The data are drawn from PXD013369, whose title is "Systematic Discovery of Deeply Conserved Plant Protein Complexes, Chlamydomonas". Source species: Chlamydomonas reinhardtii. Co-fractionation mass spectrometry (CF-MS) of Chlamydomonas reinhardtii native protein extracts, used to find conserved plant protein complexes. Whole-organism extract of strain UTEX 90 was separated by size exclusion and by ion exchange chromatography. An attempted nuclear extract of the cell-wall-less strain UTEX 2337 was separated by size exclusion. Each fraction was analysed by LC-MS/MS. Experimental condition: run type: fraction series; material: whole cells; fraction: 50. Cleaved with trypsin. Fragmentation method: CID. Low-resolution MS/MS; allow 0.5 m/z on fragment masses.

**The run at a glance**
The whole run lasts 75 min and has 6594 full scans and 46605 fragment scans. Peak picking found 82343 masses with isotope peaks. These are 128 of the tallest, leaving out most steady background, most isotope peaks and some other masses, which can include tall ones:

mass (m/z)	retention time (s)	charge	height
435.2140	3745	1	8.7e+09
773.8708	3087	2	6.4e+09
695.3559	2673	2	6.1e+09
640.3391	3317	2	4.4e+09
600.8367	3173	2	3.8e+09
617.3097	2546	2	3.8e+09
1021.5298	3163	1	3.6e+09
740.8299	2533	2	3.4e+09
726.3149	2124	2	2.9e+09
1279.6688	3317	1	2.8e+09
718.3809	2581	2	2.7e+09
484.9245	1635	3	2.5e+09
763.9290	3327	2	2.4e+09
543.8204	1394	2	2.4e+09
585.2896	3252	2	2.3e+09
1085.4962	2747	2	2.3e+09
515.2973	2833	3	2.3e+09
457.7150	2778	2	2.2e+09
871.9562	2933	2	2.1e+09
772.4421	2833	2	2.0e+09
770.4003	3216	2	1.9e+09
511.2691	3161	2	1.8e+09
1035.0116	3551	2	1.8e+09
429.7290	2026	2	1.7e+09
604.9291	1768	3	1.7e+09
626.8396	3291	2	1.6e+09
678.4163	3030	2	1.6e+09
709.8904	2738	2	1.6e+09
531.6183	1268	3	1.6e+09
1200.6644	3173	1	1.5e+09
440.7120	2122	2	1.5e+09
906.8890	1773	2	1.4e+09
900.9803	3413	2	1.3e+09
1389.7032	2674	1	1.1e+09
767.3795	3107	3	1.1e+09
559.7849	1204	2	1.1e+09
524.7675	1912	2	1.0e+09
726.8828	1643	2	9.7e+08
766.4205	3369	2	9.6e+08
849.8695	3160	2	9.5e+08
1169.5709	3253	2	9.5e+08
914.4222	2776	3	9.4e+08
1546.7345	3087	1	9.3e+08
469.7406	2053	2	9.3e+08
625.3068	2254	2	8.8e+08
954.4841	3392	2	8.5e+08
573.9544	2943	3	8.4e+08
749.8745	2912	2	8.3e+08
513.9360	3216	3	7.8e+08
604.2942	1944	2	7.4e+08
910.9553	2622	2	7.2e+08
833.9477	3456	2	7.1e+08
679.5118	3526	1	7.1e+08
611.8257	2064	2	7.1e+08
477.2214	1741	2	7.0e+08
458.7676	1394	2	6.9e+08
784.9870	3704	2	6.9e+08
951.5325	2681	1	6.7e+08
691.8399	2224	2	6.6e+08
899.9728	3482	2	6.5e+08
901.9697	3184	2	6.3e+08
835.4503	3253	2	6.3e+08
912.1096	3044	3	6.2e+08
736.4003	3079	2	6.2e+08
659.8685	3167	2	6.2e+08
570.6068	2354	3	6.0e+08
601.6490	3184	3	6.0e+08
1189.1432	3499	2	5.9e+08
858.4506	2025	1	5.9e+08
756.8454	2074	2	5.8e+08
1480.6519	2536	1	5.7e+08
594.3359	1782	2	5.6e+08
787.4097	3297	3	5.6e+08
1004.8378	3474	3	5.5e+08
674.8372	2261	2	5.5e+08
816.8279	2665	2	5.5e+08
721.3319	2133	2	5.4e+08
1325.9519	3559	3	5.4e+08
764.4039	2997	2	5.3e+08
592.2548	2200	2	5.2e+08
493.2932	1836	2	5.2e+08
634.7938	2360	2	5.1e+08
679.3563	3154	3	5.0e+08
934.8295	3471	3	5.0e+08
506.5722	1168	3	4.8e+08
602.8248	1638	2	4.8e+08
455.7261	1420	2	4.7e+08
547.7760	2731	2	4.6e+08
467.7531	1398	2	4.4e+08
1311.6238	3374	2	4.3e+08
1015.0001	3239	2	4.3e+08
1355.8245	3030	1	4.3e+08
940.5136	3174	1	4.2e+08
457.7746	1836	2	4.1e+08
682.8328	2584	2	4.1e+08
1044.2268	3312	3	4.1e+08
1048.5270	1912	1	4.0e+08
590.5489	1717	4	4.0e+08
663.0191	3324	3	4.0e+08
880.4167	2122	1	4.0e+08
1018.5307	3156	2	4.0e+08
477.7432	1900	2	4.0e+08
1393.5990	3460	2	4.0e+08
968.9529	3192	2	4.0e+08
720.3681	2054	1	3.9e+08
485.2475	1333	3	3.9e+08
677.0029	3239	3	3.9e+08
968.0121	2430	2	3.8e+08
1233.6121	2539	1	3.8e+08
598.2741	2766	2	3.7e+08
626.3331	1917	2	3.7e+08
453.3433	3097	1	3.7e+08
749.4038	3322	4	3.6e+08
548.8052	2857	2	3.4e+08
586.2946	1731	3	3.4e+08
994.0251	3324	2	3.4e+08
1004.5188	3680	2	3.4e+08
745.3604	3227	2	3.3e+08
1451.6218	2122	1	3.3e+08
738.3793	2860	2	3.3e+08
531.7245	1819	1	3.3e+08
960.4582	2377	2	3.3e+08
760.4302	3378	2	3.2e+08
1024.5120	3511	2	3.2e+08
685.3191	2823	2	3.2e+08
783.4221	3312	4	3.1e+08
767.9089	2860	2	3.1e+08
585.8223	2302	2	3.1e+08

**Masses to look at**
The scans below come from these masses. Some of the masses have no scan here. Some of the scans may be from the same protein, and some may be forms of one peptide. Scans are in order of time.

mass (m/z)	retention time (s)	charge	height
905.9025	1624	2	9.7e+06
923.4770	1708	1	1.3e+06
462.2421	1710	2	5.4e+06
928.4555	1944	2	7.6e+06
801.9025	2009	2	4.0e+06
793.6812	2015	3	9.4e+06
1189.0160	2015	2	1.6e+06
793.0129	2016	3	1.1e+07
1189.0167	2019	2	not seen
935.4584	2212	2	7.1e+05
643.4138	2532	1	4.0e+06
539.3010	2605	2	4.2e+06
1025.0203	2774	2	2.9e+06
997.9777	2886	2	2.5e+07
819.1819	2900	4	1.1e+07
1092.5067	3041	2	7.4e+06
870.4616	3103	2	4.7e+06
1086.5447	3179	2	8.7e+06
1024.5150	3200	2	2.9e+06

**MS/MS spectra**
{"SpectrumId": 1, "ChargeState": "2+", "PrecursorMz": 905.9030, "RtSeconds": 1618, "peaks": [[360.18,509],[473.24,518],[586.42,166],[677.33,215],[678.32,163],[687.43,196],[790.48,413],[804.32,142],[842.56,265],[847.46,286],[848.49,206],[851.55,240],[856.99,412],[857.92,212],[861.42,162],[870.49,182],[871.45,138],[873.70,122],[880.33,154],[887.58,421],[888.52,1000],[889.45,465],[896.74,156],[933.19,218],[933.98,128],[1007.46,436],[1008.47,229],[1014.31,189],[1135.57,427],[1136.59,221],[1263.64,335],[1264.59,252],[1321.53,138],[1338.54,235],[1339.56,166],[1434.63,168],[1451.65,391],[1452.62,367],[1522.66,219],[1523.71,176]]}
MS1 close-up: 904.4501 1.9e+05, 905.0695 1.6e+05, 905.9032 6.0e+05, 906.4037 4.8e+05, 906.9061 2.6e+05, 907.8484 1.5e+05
Best match: AC(cam)TSQQQC(cam)C(cam)TLLANR
Posterior probability: 99%
Annotation:
mz,ion
360.18,y3+
473.24,y4+
586.42,y5+
687.43,y6+
847.46,y7+
1007.46,y8+
1135.57,y9+
1263.64,y10+
790.48,y13++
870.49,y14++
804.32,b7+
1338.54,b11+
1451.65,b12+
1522.66,b13+
861.42,y14-H2O++
1321.53,b11-NH3+
1434.63,b12-NH3+
896.74,p-H2O++
1008.47,y8+ M+1
1136.59,y9+ M+1
1264.59,y10+ M+1
1339.56,b11+ M+1
1452.62,b12+ M+1
1523.71,b13+ M+1

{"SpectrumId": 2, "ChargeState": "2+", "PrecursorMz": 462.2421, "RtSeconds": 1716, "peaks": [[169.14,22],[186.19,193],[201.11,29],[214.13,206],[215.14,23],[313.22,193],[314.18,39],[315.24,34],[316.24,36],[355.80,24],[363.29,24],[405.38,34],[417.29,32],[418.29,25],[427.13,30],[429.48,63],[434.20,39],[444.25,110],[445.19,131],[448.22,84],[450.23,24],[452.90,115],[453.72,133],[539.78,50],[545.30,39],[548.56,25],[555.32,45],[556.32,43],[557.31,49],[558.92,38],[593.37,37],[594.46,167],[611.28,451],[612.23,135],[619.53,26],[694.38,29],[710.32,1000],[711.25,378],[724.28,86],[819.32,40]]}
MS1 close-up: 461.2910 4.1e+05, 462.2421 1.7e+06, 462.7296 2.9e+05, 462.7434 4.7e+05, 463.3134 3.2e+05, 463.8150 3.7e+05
Best match: NVVYC(cam)LR
Posterior probability: 98%
Annotation:
mz,ion
448.22,y3+
611.28,y4+
710.32,y5+
355.80,y5++
405.38,y6++
214.13,b2+
313.22,b3+
186.19,a2+
612.23,y4+ M+1
711.25,y5+ M+1

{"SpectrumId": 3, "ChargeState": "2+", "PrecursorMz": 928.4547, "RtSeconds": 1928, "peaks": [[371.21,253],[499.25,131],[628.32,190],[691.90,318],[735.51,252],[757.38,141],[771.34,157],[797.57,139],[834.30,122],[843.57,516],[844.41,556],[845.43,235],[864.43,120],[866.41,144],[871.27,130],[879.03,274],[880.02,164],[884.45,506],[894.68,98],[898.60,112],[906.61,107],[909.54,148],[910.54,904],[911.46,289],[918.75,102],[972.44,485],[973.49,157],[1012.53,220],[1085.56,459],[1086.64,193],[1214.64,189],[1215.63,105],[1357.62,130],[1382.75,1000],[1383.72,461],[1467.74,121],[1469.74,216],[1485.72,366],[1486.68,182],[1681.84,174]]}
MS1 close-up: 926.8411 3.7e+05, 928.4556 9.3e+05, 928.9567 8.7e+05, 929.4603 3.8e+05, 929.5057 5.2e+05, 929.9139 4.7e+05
Best match: AVSESPAELQSEEQPVR
Posterior probability: 99%
Annotation:
mz,ion
371.21,y3+
499.25,y4+
628.32,y5+
757.38,y6+
844.41,y7+
972.44,y8+
1085.56,y9+
1214.64,y10+
1382.75,y12+
691.90,y12++
1469.74,y13+
735.51,y13++
843.57,y15++
771.34,b8+
884.45,b9+
1012.53,b10+
1357.62,b13+
1485.72,b14+
1681.84,b16+
866.41,b9-H2O+
1467.74,b14-H2O+
845.43,y7+ M+1
973.49,y8+ M+1
1086.64,y9+ M+1
1215.63,y10+ M+1
1383.72,y12+ M+1
1486.68,b14+ M+1

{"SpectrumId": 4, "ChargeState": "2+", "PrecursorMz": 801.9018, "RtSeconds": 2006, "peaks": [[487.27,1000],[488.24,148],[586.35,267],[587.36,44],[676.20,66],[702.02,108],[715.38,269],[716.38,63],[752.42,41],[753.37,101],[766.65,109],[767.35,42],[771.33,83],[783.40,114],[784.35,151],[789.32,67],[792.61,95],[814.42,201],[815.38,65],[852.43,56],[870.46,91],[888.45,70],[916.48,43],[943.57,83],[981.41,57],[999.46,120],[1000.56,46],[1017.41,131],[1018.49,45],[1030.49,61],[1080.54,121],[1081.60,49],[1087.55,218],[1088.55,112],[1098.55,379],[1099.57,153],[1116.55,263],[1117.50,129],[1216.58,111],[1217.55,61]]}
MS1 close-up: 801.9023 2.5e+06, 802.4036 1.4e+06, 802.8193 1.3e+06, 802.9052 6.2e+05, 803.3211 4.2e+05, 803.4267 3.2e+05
Best match: TVSVEGSEVEVPAGSR
Posterior probability: 99%
Annotation:
mz,ion
487.27,y5+
586.35,y6+
715.38,y7+
814.42,y8+
943.57,y9+
1030.49,y10+
1087.55,y11+
1216.58,y12+
702.02,y14++
789.32,b8+
888.45,b9+
1017.41,b10+
1116.55,b11+
771.33,b8-H2O+
870.46,b9-H2O+
999.46,b10-H2O+
1098.55,b11-H2O+
587.36,y6+ M+1
716.38,y7+ M+1
815.38,y8+ M+1
1000.56,b10-H2O+ M+1
1018.49,b10+ M+1
1088.55,y11+ M+1
1099.57,b11-H2O+ M+1
1117.50,b11+ M+1
1217.55,y12+ M+1

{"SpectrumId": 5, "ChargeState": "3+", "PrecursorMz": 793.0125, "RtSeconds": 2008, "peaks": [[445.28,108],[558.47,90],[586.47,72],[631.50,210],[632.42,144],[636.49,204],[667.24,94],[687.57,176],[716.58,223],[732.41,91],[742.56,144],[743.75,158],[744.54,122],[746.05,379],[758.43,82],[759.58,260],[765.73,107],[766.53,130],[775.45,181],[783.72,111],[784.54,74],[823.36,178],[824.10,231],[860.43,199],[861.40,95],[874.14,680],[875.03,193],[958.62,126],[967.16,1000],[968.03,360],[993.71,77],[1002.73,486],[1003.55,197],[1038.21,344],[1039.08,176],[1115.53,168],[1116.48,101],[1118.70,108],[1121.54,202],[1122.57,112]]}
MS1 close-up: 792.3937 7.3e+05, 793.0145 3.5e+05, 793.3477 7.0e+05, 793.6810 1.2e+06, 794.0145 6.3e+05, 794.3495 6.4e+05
Best match: AAC(cam)AAWTDVC(cam)RPGTPGAADNC(cam)R
Posterior probability: 90%
Annotation:
mz,ion
860.43,y8+
1115.53,y11+
558.47,y11++
636.49,y12++
716.58,y13++
823.36,y15++
874.14,y16++
967.16,y17++
1002.73,y18++
1038.21,y19++
746.05,y20+++
445.28,b5+
732.41,b7+
759.58,b14++
993.71,y18-H2O++
861.40,y8+ M+1
1116.48,y11+ M+1

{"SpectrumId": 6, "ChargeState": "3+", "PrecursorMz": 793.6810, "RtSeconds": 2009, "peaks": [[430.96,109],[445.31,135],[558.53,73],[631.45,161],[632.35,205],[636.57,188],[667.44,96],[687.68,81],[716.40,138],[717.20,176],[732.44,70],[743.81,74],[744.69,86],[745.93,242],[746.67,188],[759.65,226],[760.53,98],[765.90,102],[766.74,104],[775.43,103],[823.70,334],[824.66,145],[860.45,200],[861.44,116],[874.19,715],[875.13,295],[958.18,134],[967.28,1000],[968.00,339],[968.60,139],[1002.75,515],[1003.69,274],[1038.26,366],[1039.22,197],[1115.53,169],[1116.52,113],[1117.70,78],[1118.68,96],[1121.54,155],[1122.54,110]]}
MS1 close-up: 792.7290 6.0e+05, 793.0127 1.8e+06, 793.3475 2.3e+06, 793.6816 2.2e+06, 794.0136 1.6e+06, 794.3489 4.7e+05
Best match: AAC(cam)AAWTDVC(cam)RPGTPGAADNC(cam)R selected as M+2
Posterior probability: 98%
Annotation:
mz,ion
860.45,y8+
430.96,y8++
1115.53,y11+
558.53,y11++
636.57,y12++
716.40,y13++
765.90,y14++
823.70,y15++
874.19,y16++
967.28,y17++
1002.75,y18++
1038.26,y19++
745.93,y20+++
445.31,b5+
631.45,b6+
732.44,b7+
759.65,b14++
958.18,y17-H2O++
861.44,y8+ M+1
1116.52,y11+ M+1

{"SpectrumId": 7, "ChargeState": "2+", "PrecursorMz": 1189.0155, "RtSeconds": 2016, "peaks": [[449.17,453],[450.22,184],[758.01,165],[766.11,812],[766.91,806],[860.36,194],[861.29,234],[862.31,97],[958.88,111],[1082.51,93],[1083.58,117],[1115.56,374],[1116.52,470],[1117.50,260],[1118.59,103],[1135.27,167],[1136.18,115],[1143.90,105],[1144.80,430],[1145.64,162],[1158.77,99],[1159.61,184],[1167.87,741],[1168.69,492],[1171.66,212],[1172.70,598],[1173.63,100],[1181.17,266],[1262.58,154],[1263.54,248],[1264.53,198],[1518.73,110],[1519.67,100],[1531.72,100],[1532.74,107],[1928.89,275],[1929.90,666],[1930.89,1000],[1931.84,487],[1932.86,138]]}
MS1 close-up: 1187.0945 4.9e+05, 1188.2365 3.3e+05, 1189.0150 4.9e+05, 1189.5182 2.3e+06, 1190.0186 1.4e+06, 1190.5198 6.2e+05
Best match: AAC(cam)AAWTDVC(cam)RPGTPGAADNC(cam)R
Posterior probability: 90%
Annotation:
mz,ion
449.17,y3+
860.36,y8+
1115.56,y11+
766.11,y14++
1262.58,b11+
1928.89,b19+
1144.80,y21-H2O++
450.22,y3+ M+1

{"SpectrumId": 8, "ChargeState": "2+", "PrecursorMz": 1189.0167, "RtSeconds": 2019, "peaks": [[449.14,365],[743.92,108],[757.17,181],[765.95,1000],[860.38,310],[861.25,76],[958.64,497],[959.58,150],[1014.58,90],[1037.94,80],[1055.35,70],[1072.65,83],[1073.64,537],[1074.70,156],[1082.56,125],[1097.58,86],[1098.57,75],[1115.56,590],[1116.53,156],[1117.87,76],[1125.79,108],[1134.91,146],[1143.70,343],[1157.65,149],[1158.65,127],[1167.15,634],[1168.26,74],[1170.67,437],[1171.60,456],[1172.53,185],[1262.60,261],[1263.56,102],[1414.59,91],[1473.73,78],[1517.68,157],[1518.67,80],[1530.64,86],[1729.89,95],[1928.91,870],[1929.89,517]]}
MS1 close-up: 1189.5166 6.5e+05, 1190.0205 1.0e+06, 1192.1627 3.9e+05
Same precursor as scan 7 and at about the same time. Shared peaks include that scan's b11+, b19+, y3+, y8+, y11+ and y14++.
Best match: AAC(cam)AAWTDVC(cam)RPGTPGAADNC(cam)R
Posterior probability: 90%
Annotation:
mz,ion
449.14,y3+
860.38,y8+
1115.56,y11+
1530.64,y14+
765.95,y14++
1037.94,y19++
1117.87,y20++
1262.60,b11+
1517.68,b14+
1928.91,b19+
1097.58,y11-H2O+
1414.59,y13-NH3+
757.17,y14-H2O++
861.25,y8+ M+1
1116.53,y11+ M+1
1263.56,b11+ M+1
1518.67,b14+ M+1
1929.89,b19+ M+1

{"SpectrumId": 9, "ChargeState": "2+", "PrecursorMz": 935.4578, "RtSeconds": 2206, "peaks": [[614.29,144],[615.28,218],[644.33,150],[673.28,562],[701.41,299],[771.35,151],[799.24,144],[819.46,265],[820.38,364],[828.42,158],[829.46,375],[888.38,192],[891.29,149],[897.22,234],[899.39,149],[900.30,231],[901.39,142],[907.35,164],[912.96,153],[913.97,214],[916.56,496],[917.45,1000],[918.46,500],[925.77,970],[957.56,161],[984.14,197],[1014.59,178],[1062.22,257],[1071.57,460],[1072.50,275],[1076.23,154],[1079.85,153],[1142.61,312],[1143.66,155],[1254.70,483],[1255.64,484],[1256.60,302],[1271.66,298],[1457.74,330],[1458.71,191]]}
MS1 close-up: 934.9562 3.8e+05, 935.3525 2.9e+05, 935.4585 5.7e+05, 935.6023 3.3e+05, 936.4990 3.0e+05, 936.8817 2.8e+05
Best match: AGAGGVGEEAGGGAGAGGELLGR
Posterior probability: 90%
Annotation:
mz,ion
644.33,y6+
701.41,y7+
829.46,y9+
957.56,y11+
1014.59,y12+
1071.57,y13+
1142.61,y14+
1271.66,y15+
1457.74,y17+
799.24,b10+
771.35,a10+
828.42,a11+
1072.50,y13+ M+1
1143.66,y14+ M+1
1458.71,y17+ M+1

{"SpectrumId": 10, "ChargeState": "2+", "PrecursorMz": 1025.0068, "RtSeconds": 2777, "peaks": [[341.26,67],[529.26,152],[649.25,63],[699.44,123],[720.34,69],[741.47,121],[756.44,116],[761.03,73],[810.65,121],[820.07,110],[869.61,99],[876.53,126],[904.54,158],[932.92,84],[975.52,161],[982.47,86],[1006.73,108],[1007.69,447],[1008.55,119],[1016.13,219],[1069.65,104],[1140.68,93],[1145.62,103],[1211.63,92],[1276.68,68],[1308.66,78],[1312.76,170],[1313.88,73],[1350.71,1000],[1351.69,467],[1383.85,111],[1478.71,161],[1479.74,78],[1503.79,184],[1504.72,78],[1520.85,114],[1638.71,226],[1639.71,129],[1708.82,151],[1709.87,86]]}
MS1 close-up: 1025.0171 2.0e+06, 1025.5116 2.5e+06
Best match: ALLIC(cam)QPDYAYGAQGSPPK
Posterior probability: 99%
Annotation:
mz,ion
341.26,y3+
741.47,y8+
904.54,y9+
975.52,y10+
1350.71,y13+
1478.71,y14+
1638.71,y15+
820.07,y15++
876.53,y16++
932.92,y17++
699.44,b6+
1145.62,b10+
1308.66,b11+
1708.82,b16+
1016.13,p-H2O++
1351.69,y13+ M+1
1479.74,y14+ M+1
1639.71,y15+ M+1
1709.87,b16+ M+1

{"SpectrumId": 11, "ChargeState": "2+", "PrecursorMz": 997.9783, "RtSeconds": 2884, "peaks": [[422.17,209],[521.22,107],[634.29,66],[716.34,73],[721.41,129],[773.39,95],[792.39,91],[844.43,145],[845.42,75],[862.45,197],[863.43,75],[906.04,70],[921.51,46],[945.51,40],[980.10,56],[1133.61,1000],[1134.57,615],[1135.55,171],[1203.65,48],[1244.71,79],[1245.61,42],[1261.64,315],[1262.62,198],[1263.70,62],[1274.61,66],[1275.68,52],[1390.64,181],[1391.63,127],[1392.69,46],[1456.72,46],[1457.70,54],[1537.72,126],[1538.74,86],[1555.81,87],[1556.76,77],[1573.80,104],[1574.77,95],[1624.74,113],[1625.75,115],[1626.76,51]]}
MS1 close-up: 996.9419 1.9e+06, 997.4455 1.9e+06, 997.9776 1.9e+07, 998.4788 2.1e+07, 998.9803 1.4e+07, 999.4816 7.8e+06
Best match: LASVSFEQPDEASLVSC(cam)R
Posterior probability: 99%
Annotation:
mz,ion
422.17,y3+
521.22,y4+
634.29,y5+
721.41,y6+
792.39,y7+
921.51,y8+
1133.61,y10+
1261.64,y11+
1390.64,y12+
1537.72,y13+
1624.74,y14+
906.04,y16++
862.45,b8+
1203.65,b11+
1274.61,b12+
1573.80,b15+
1244.71,y11-NH3+
716.34,b7-H2O+
844.43,b8-H2O+
1456.72,b14-H2O+
1457.70,b14-NH3+
1555.81,b15-H2O+
863.43,b8+ M+1
1134.57,y10+ M+1
1245.61,y11-NH3+ M+1
1262.62,y11+ M+1
1275.68,b12+ M+1
1391.63,y12+ M+1
1538.74,y13+ M+1
1574.77,b15+ M+1
1625.75,y14+ M+1

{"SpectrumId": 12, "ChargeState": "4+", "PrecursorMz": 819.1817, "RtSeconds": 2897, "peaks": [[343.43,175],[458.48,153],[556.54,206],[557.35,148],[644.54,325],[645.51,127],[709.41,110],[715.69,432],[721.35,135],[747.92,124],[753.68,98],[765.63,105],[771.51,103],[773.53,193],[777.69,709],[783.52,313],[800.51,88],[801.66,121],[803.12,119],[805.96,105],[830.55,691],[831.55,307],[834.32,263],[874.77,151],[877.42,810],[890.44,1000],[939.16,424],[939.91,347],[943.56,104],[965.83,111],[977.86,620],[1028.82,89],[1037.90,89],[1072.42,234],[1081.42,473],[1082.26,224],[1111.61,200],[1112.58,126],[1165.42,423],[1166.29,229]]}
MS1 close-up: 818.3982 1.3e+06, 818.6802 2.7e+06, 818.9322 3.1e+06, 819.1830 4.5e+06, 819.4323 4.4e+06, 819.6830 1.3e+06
Best match: FIVPHHVTKPGQQLFLSGSSPALGEWDPAR selected as M+2
Posterior probability: 85%
Other possibilities: another sequence or form - 15%
Annotation:
mz,ion
343.43,y3+
458.48,y4+
644.54,y5+
773.53,y6+
830.55,y7+
943.56,y8+
1111.61,y10+
556.54,y10++
715.69,y14++
965.83,b17++
1037.90,b19++
1081.42,b20++
721.35,b20+++
753.68,b21+++
1165.42,b22++
939.16,b26+++
1028.82,b19-H2O++
1072.42,b20-H2O++
645.51,y5+ M+1
831.55,y7+ M+1
1112.58,y10+ M+1

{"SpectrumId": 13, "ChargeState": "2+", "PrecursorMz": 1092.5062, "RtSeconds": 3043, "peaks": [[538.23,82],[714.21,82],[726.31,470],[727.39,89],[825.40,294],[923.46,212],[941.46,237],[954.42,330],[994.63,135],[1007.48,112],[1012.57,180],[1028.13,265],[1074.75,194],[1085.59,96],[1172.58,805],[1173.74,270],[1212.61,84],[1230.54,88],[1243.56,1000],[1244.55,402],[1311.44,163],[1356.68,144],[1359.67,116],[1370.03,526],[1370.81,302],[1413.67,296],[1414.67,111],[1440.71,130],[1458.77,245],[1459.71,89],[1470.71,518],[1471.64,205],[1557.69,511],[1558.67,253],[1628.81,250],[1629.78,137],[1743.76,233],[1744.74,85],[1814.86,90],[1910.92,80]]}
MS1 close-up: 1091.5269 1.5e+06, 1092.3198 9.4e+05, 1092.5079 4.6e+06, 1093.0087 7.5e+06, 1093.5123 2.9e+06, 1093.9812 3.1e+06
Best match: GLGAAADASGGIASMEVC(cam)YEVR
Posterior probability: 99%
Annotation:
mz,ion
726.31,y5+
825.40,y6+
954.42,y7+
1085.59,y8+
1172.58,y9+
1243.56,y10+
1356.68,y11+
1413.67,y12+
1470.71,y13+
1557.69,y14+
1628.81,y15+
1743.76,y16+
1814.86,y17+
1007.48,y20++
714.21,b9+
941.46,b12+
1012.57,b13+
1230.54,b15+
1359.67,b16+
1458.77,b17+
1910.92,b20+
538.23,b7-H2O+
923.46,b12-H2O+
994.63,b13-H2O+
1212.61,b15-H2O+
1440.71,b17-H2O+
727.39,y5+ M+1
1173.74,y9+ M+1
1244.55,y10+ M+1
1414.67,y12+ M+1
1459.71,b17+ M+1
1471.64,y13+ M+1
1558.67,y14+ M+1
1629.78,y15+ M+1
1744.74,y16+ M+1

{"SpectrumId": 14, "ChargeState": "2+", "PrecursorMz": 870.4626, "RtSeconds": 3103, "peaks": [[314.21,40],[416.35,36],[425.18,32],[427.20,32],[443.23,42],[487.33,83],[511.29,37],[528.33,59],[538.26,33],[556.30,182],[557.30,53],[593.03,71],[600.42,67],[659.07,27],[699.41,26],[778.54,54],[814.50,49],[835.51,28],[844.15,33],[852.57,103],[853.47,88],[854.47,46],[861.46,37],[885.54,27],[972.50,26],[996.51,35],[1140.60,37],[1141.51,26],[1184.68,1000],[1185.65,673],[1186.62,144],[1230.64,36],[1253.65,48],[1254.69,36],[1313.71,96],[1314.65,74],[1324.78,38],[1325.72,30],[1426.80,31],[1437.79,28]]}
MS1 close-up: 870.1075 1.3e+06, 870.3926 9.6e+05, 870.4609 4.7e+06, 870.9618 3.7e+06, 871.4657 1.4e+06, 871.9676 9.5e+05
Best match: ALELEPDSADVLALQR
Posterior probability: 99%
Annotation:
mz,ion
416.35,y3+
487.33,y4+
600.42,y5+
699.41,y6+
814.50,y7+
885.54,y8+
443.23,y8++
972.50,y9+
1184.68,y11+
593.03,y11++
1313.71,y12+
1426.80,y13+
778.54,y14++
314.21,b3+
427.20,b4+
556.30,b5+
1140.60,b11+
1253.65,b12+
1324.78,b13+
1437.79,b14+
538.26,b5-H2O+
528.33,a5+
861.46,p-H2O++
557.30,b5+ M+1
1141.51,b11+ M+1
1185.65,y11+ M+1
1254.69,b12+ M+1
1314.65,y12+ M+1
1325.72,b13+ M+1

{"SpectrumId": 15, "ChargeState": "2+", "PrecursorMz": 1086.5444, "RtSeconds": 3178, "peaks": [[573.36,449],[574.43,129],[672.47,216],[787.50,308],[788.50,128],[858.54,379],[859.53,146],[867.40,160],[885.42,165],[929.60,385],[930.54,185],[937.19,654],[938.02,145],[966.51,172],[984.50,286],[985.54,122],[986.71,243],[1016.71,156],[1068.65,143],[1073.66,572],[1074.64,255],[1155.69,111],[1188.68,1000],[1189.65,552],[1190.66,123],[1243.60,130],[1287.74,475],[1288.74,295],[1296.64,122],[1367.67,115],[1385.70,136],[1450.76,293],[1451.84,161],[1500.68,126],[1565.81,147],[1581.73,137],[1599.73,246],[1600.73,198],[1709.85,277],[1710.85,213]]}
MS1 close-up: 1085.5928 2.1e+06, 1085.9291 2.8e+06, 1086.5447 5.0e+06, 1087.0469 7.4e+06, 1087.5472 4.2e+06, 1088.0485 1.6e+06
Best match: SLVYGSDYVDGSAADVSLVVR
Posterior probability: 99%
Annotation:
mz,ion
573.36,y5+
672.47,y6+
787.50,y7+
858.54,y8+
929.60,y9+
1016.71,y10+
1073.66,y11+
1188.68,y12+
1287.74,y13+
1450.76,y14+
1565.81,y15+
1709.85,y17+
937.19,y18++
986.71,y19++
885.42,b8+
984.50,b9+
1243.60,b12+
1385.70,b14+
1500.68,b15+
1599.73,b16+
867.40,b8-H2O+
966.51,b9-H2O+
1296.64,b13-H2O+
1367.67,b14-H2O+
1581.73,b16-H2O+
574.43,y5+ M+1
788.50,y7+ M+1
859.53,y8+ M+1
930.54,y9+ M+1
985.54,b9+ M+1
1074.64,y11+ M+1
1189.65,y12+ M+1
1288.74,y13+ M+1
1451.84,y14+ M+1
1600.73,b16+ M+1
1710.85,y17+ M+1

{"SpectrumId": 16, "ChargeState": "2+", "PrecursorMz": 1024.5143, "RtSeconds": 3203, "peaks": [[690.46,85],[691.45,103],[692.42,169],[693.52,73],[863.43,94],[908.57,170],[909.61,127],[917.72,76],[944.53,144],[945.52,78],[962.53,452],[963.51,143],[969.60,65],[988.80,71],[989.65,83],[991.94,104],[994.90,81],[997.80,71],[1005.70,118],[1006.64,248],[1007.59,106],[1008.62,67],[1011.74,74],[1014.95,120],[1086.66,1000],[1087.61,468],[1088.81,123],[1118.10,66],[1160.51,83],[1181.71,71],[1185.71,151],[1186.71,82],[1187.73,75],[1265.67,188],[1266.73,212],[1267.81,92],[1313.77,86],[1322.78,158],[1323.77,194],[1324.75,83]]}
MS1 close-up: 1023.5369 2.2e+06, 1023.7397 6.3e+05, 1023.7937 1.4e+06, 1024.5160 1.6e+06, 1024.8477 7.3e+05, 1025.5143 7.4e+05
Best match: FVTEEEQVPEGLELAVMK
Posterior probability: 90%
Annotation:
mz,ion
690.46,y6+
989.65,y9+
1086.66,y10+
1185.71,y11+
1313.77,y12+
863.43,b7+
962.53,b8+
944.53,b8-H2O+
963.51,b8+ M+1
1087.61,y10+ M+1
1186.71,y11+ M+1

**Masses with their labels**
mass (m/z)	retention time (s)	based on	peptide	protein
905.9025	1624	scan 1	AC(cam)TSQQQC(cam)C(cam)TLLANR	Pherophorin domain-containing protein (A0A2K3DL16)
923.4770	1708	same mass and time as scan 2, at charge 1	NVVYC(cam)LR	Pherophorin domain-containing protein (A0A2K3DL16)
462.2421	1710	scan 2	NVVYC(cam)LR	Pherophorin domain-containing protein (A0A2K3DL16)
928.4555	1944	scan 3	AVSESPAELQSEEQPVR	CBM20 domain-containing protein (A0A2K3DEF9)
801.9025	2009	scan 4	TVSVEGSEVEVPAGSR	peptidylprolyl isomerase (A0A2K3DES1)
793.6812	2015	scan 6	AAC(cam)AAWTDVC(cam)RPGTPGAADNC(cam)R selected as M+2	Pherophorin domain-containing protein (A0A2K3DL16)
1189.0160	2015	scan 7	AAC(cam)AAWTDVC(cam)RPGTPGAADNC(cam)R	Pherophorin domain-containing protein (A0A2K3DL16)
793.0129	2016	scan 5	AAC(cam)AAWTDVC(cam)RPGTPGAADNC(cam)R	Pherophorin domain-containing protein (A0A2K3DL16)
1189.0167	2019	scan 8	AAC(cam)AAWTDVC(cam)RPGTPGAADNC(cam)R	Pherophorin domain-containing protein (A0A2K3DL16)
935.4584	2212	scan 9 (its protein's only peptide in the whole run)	AGAGGVGEEAGGGAGAGGELLGR	Fumarylacetoacetase (A0A2K3CR34) (rests on one peptide)
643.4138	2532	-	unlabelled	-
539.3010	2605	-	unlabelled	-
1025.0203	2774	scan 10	ALLIC(cam)QPDYAYGAQGSPPK	peptidylprolyl isomerase (A0A2K3DES1)
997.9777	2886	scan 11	LASVSFEQPDEASLVSC(cam)R	CBM20 domain-containing protein (A0A2K3DEF9)
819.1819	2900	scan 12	FIVPHHVTKPGQQLFLSGSSPALGEWDPAR selected as M+2	CBM20 domain-containing protein (A0A2K3DEF9)
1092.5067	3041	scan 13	GLGAAADASGGIASMEVC(cam)YEVR	Pherophorin domain-containing protein (A0A2K3DL16)
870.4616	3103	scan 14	ALELEPDSADVLALQR	peptidylprolyl isomerase (A0A2K3DES1)
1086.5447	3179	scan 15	SLVYGSDYVDGSAADVSLVVR	Pherophorin domain-containing protein (A0A2K3DL16)
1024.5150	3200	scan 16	FVTEEEQVPEGLELAVMK	peptidylprolyl isomerase (A0A2K3DES1)

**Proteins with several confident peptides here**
- Scans 1, 2, 5, 6, 7, 8, 13 and 15: 5 peptides of Pherophorin domain-containing protein (CHLRE_07g346698v5, A0A2K3DL16). These scans cover residues 124-130, 135-149 and 182-246 of its 1231 residues.
- Scans 3, 11 and 12: 3 peptides of CBM20 domain-containing protein (CHLRE_09g394547v5, A0A2K3DEF9). These scans cover residues 56-72 and 78-125 of its 521 residues.
- Scans 4, 10, 14 and 16: 4 peptides of peptidylprolyl isomerase (CHLRE_09g398067v5, A0A2K3DES1). These scans cover residues 121-139, 328-345, 369-384 and 521-536 of its 603 residues.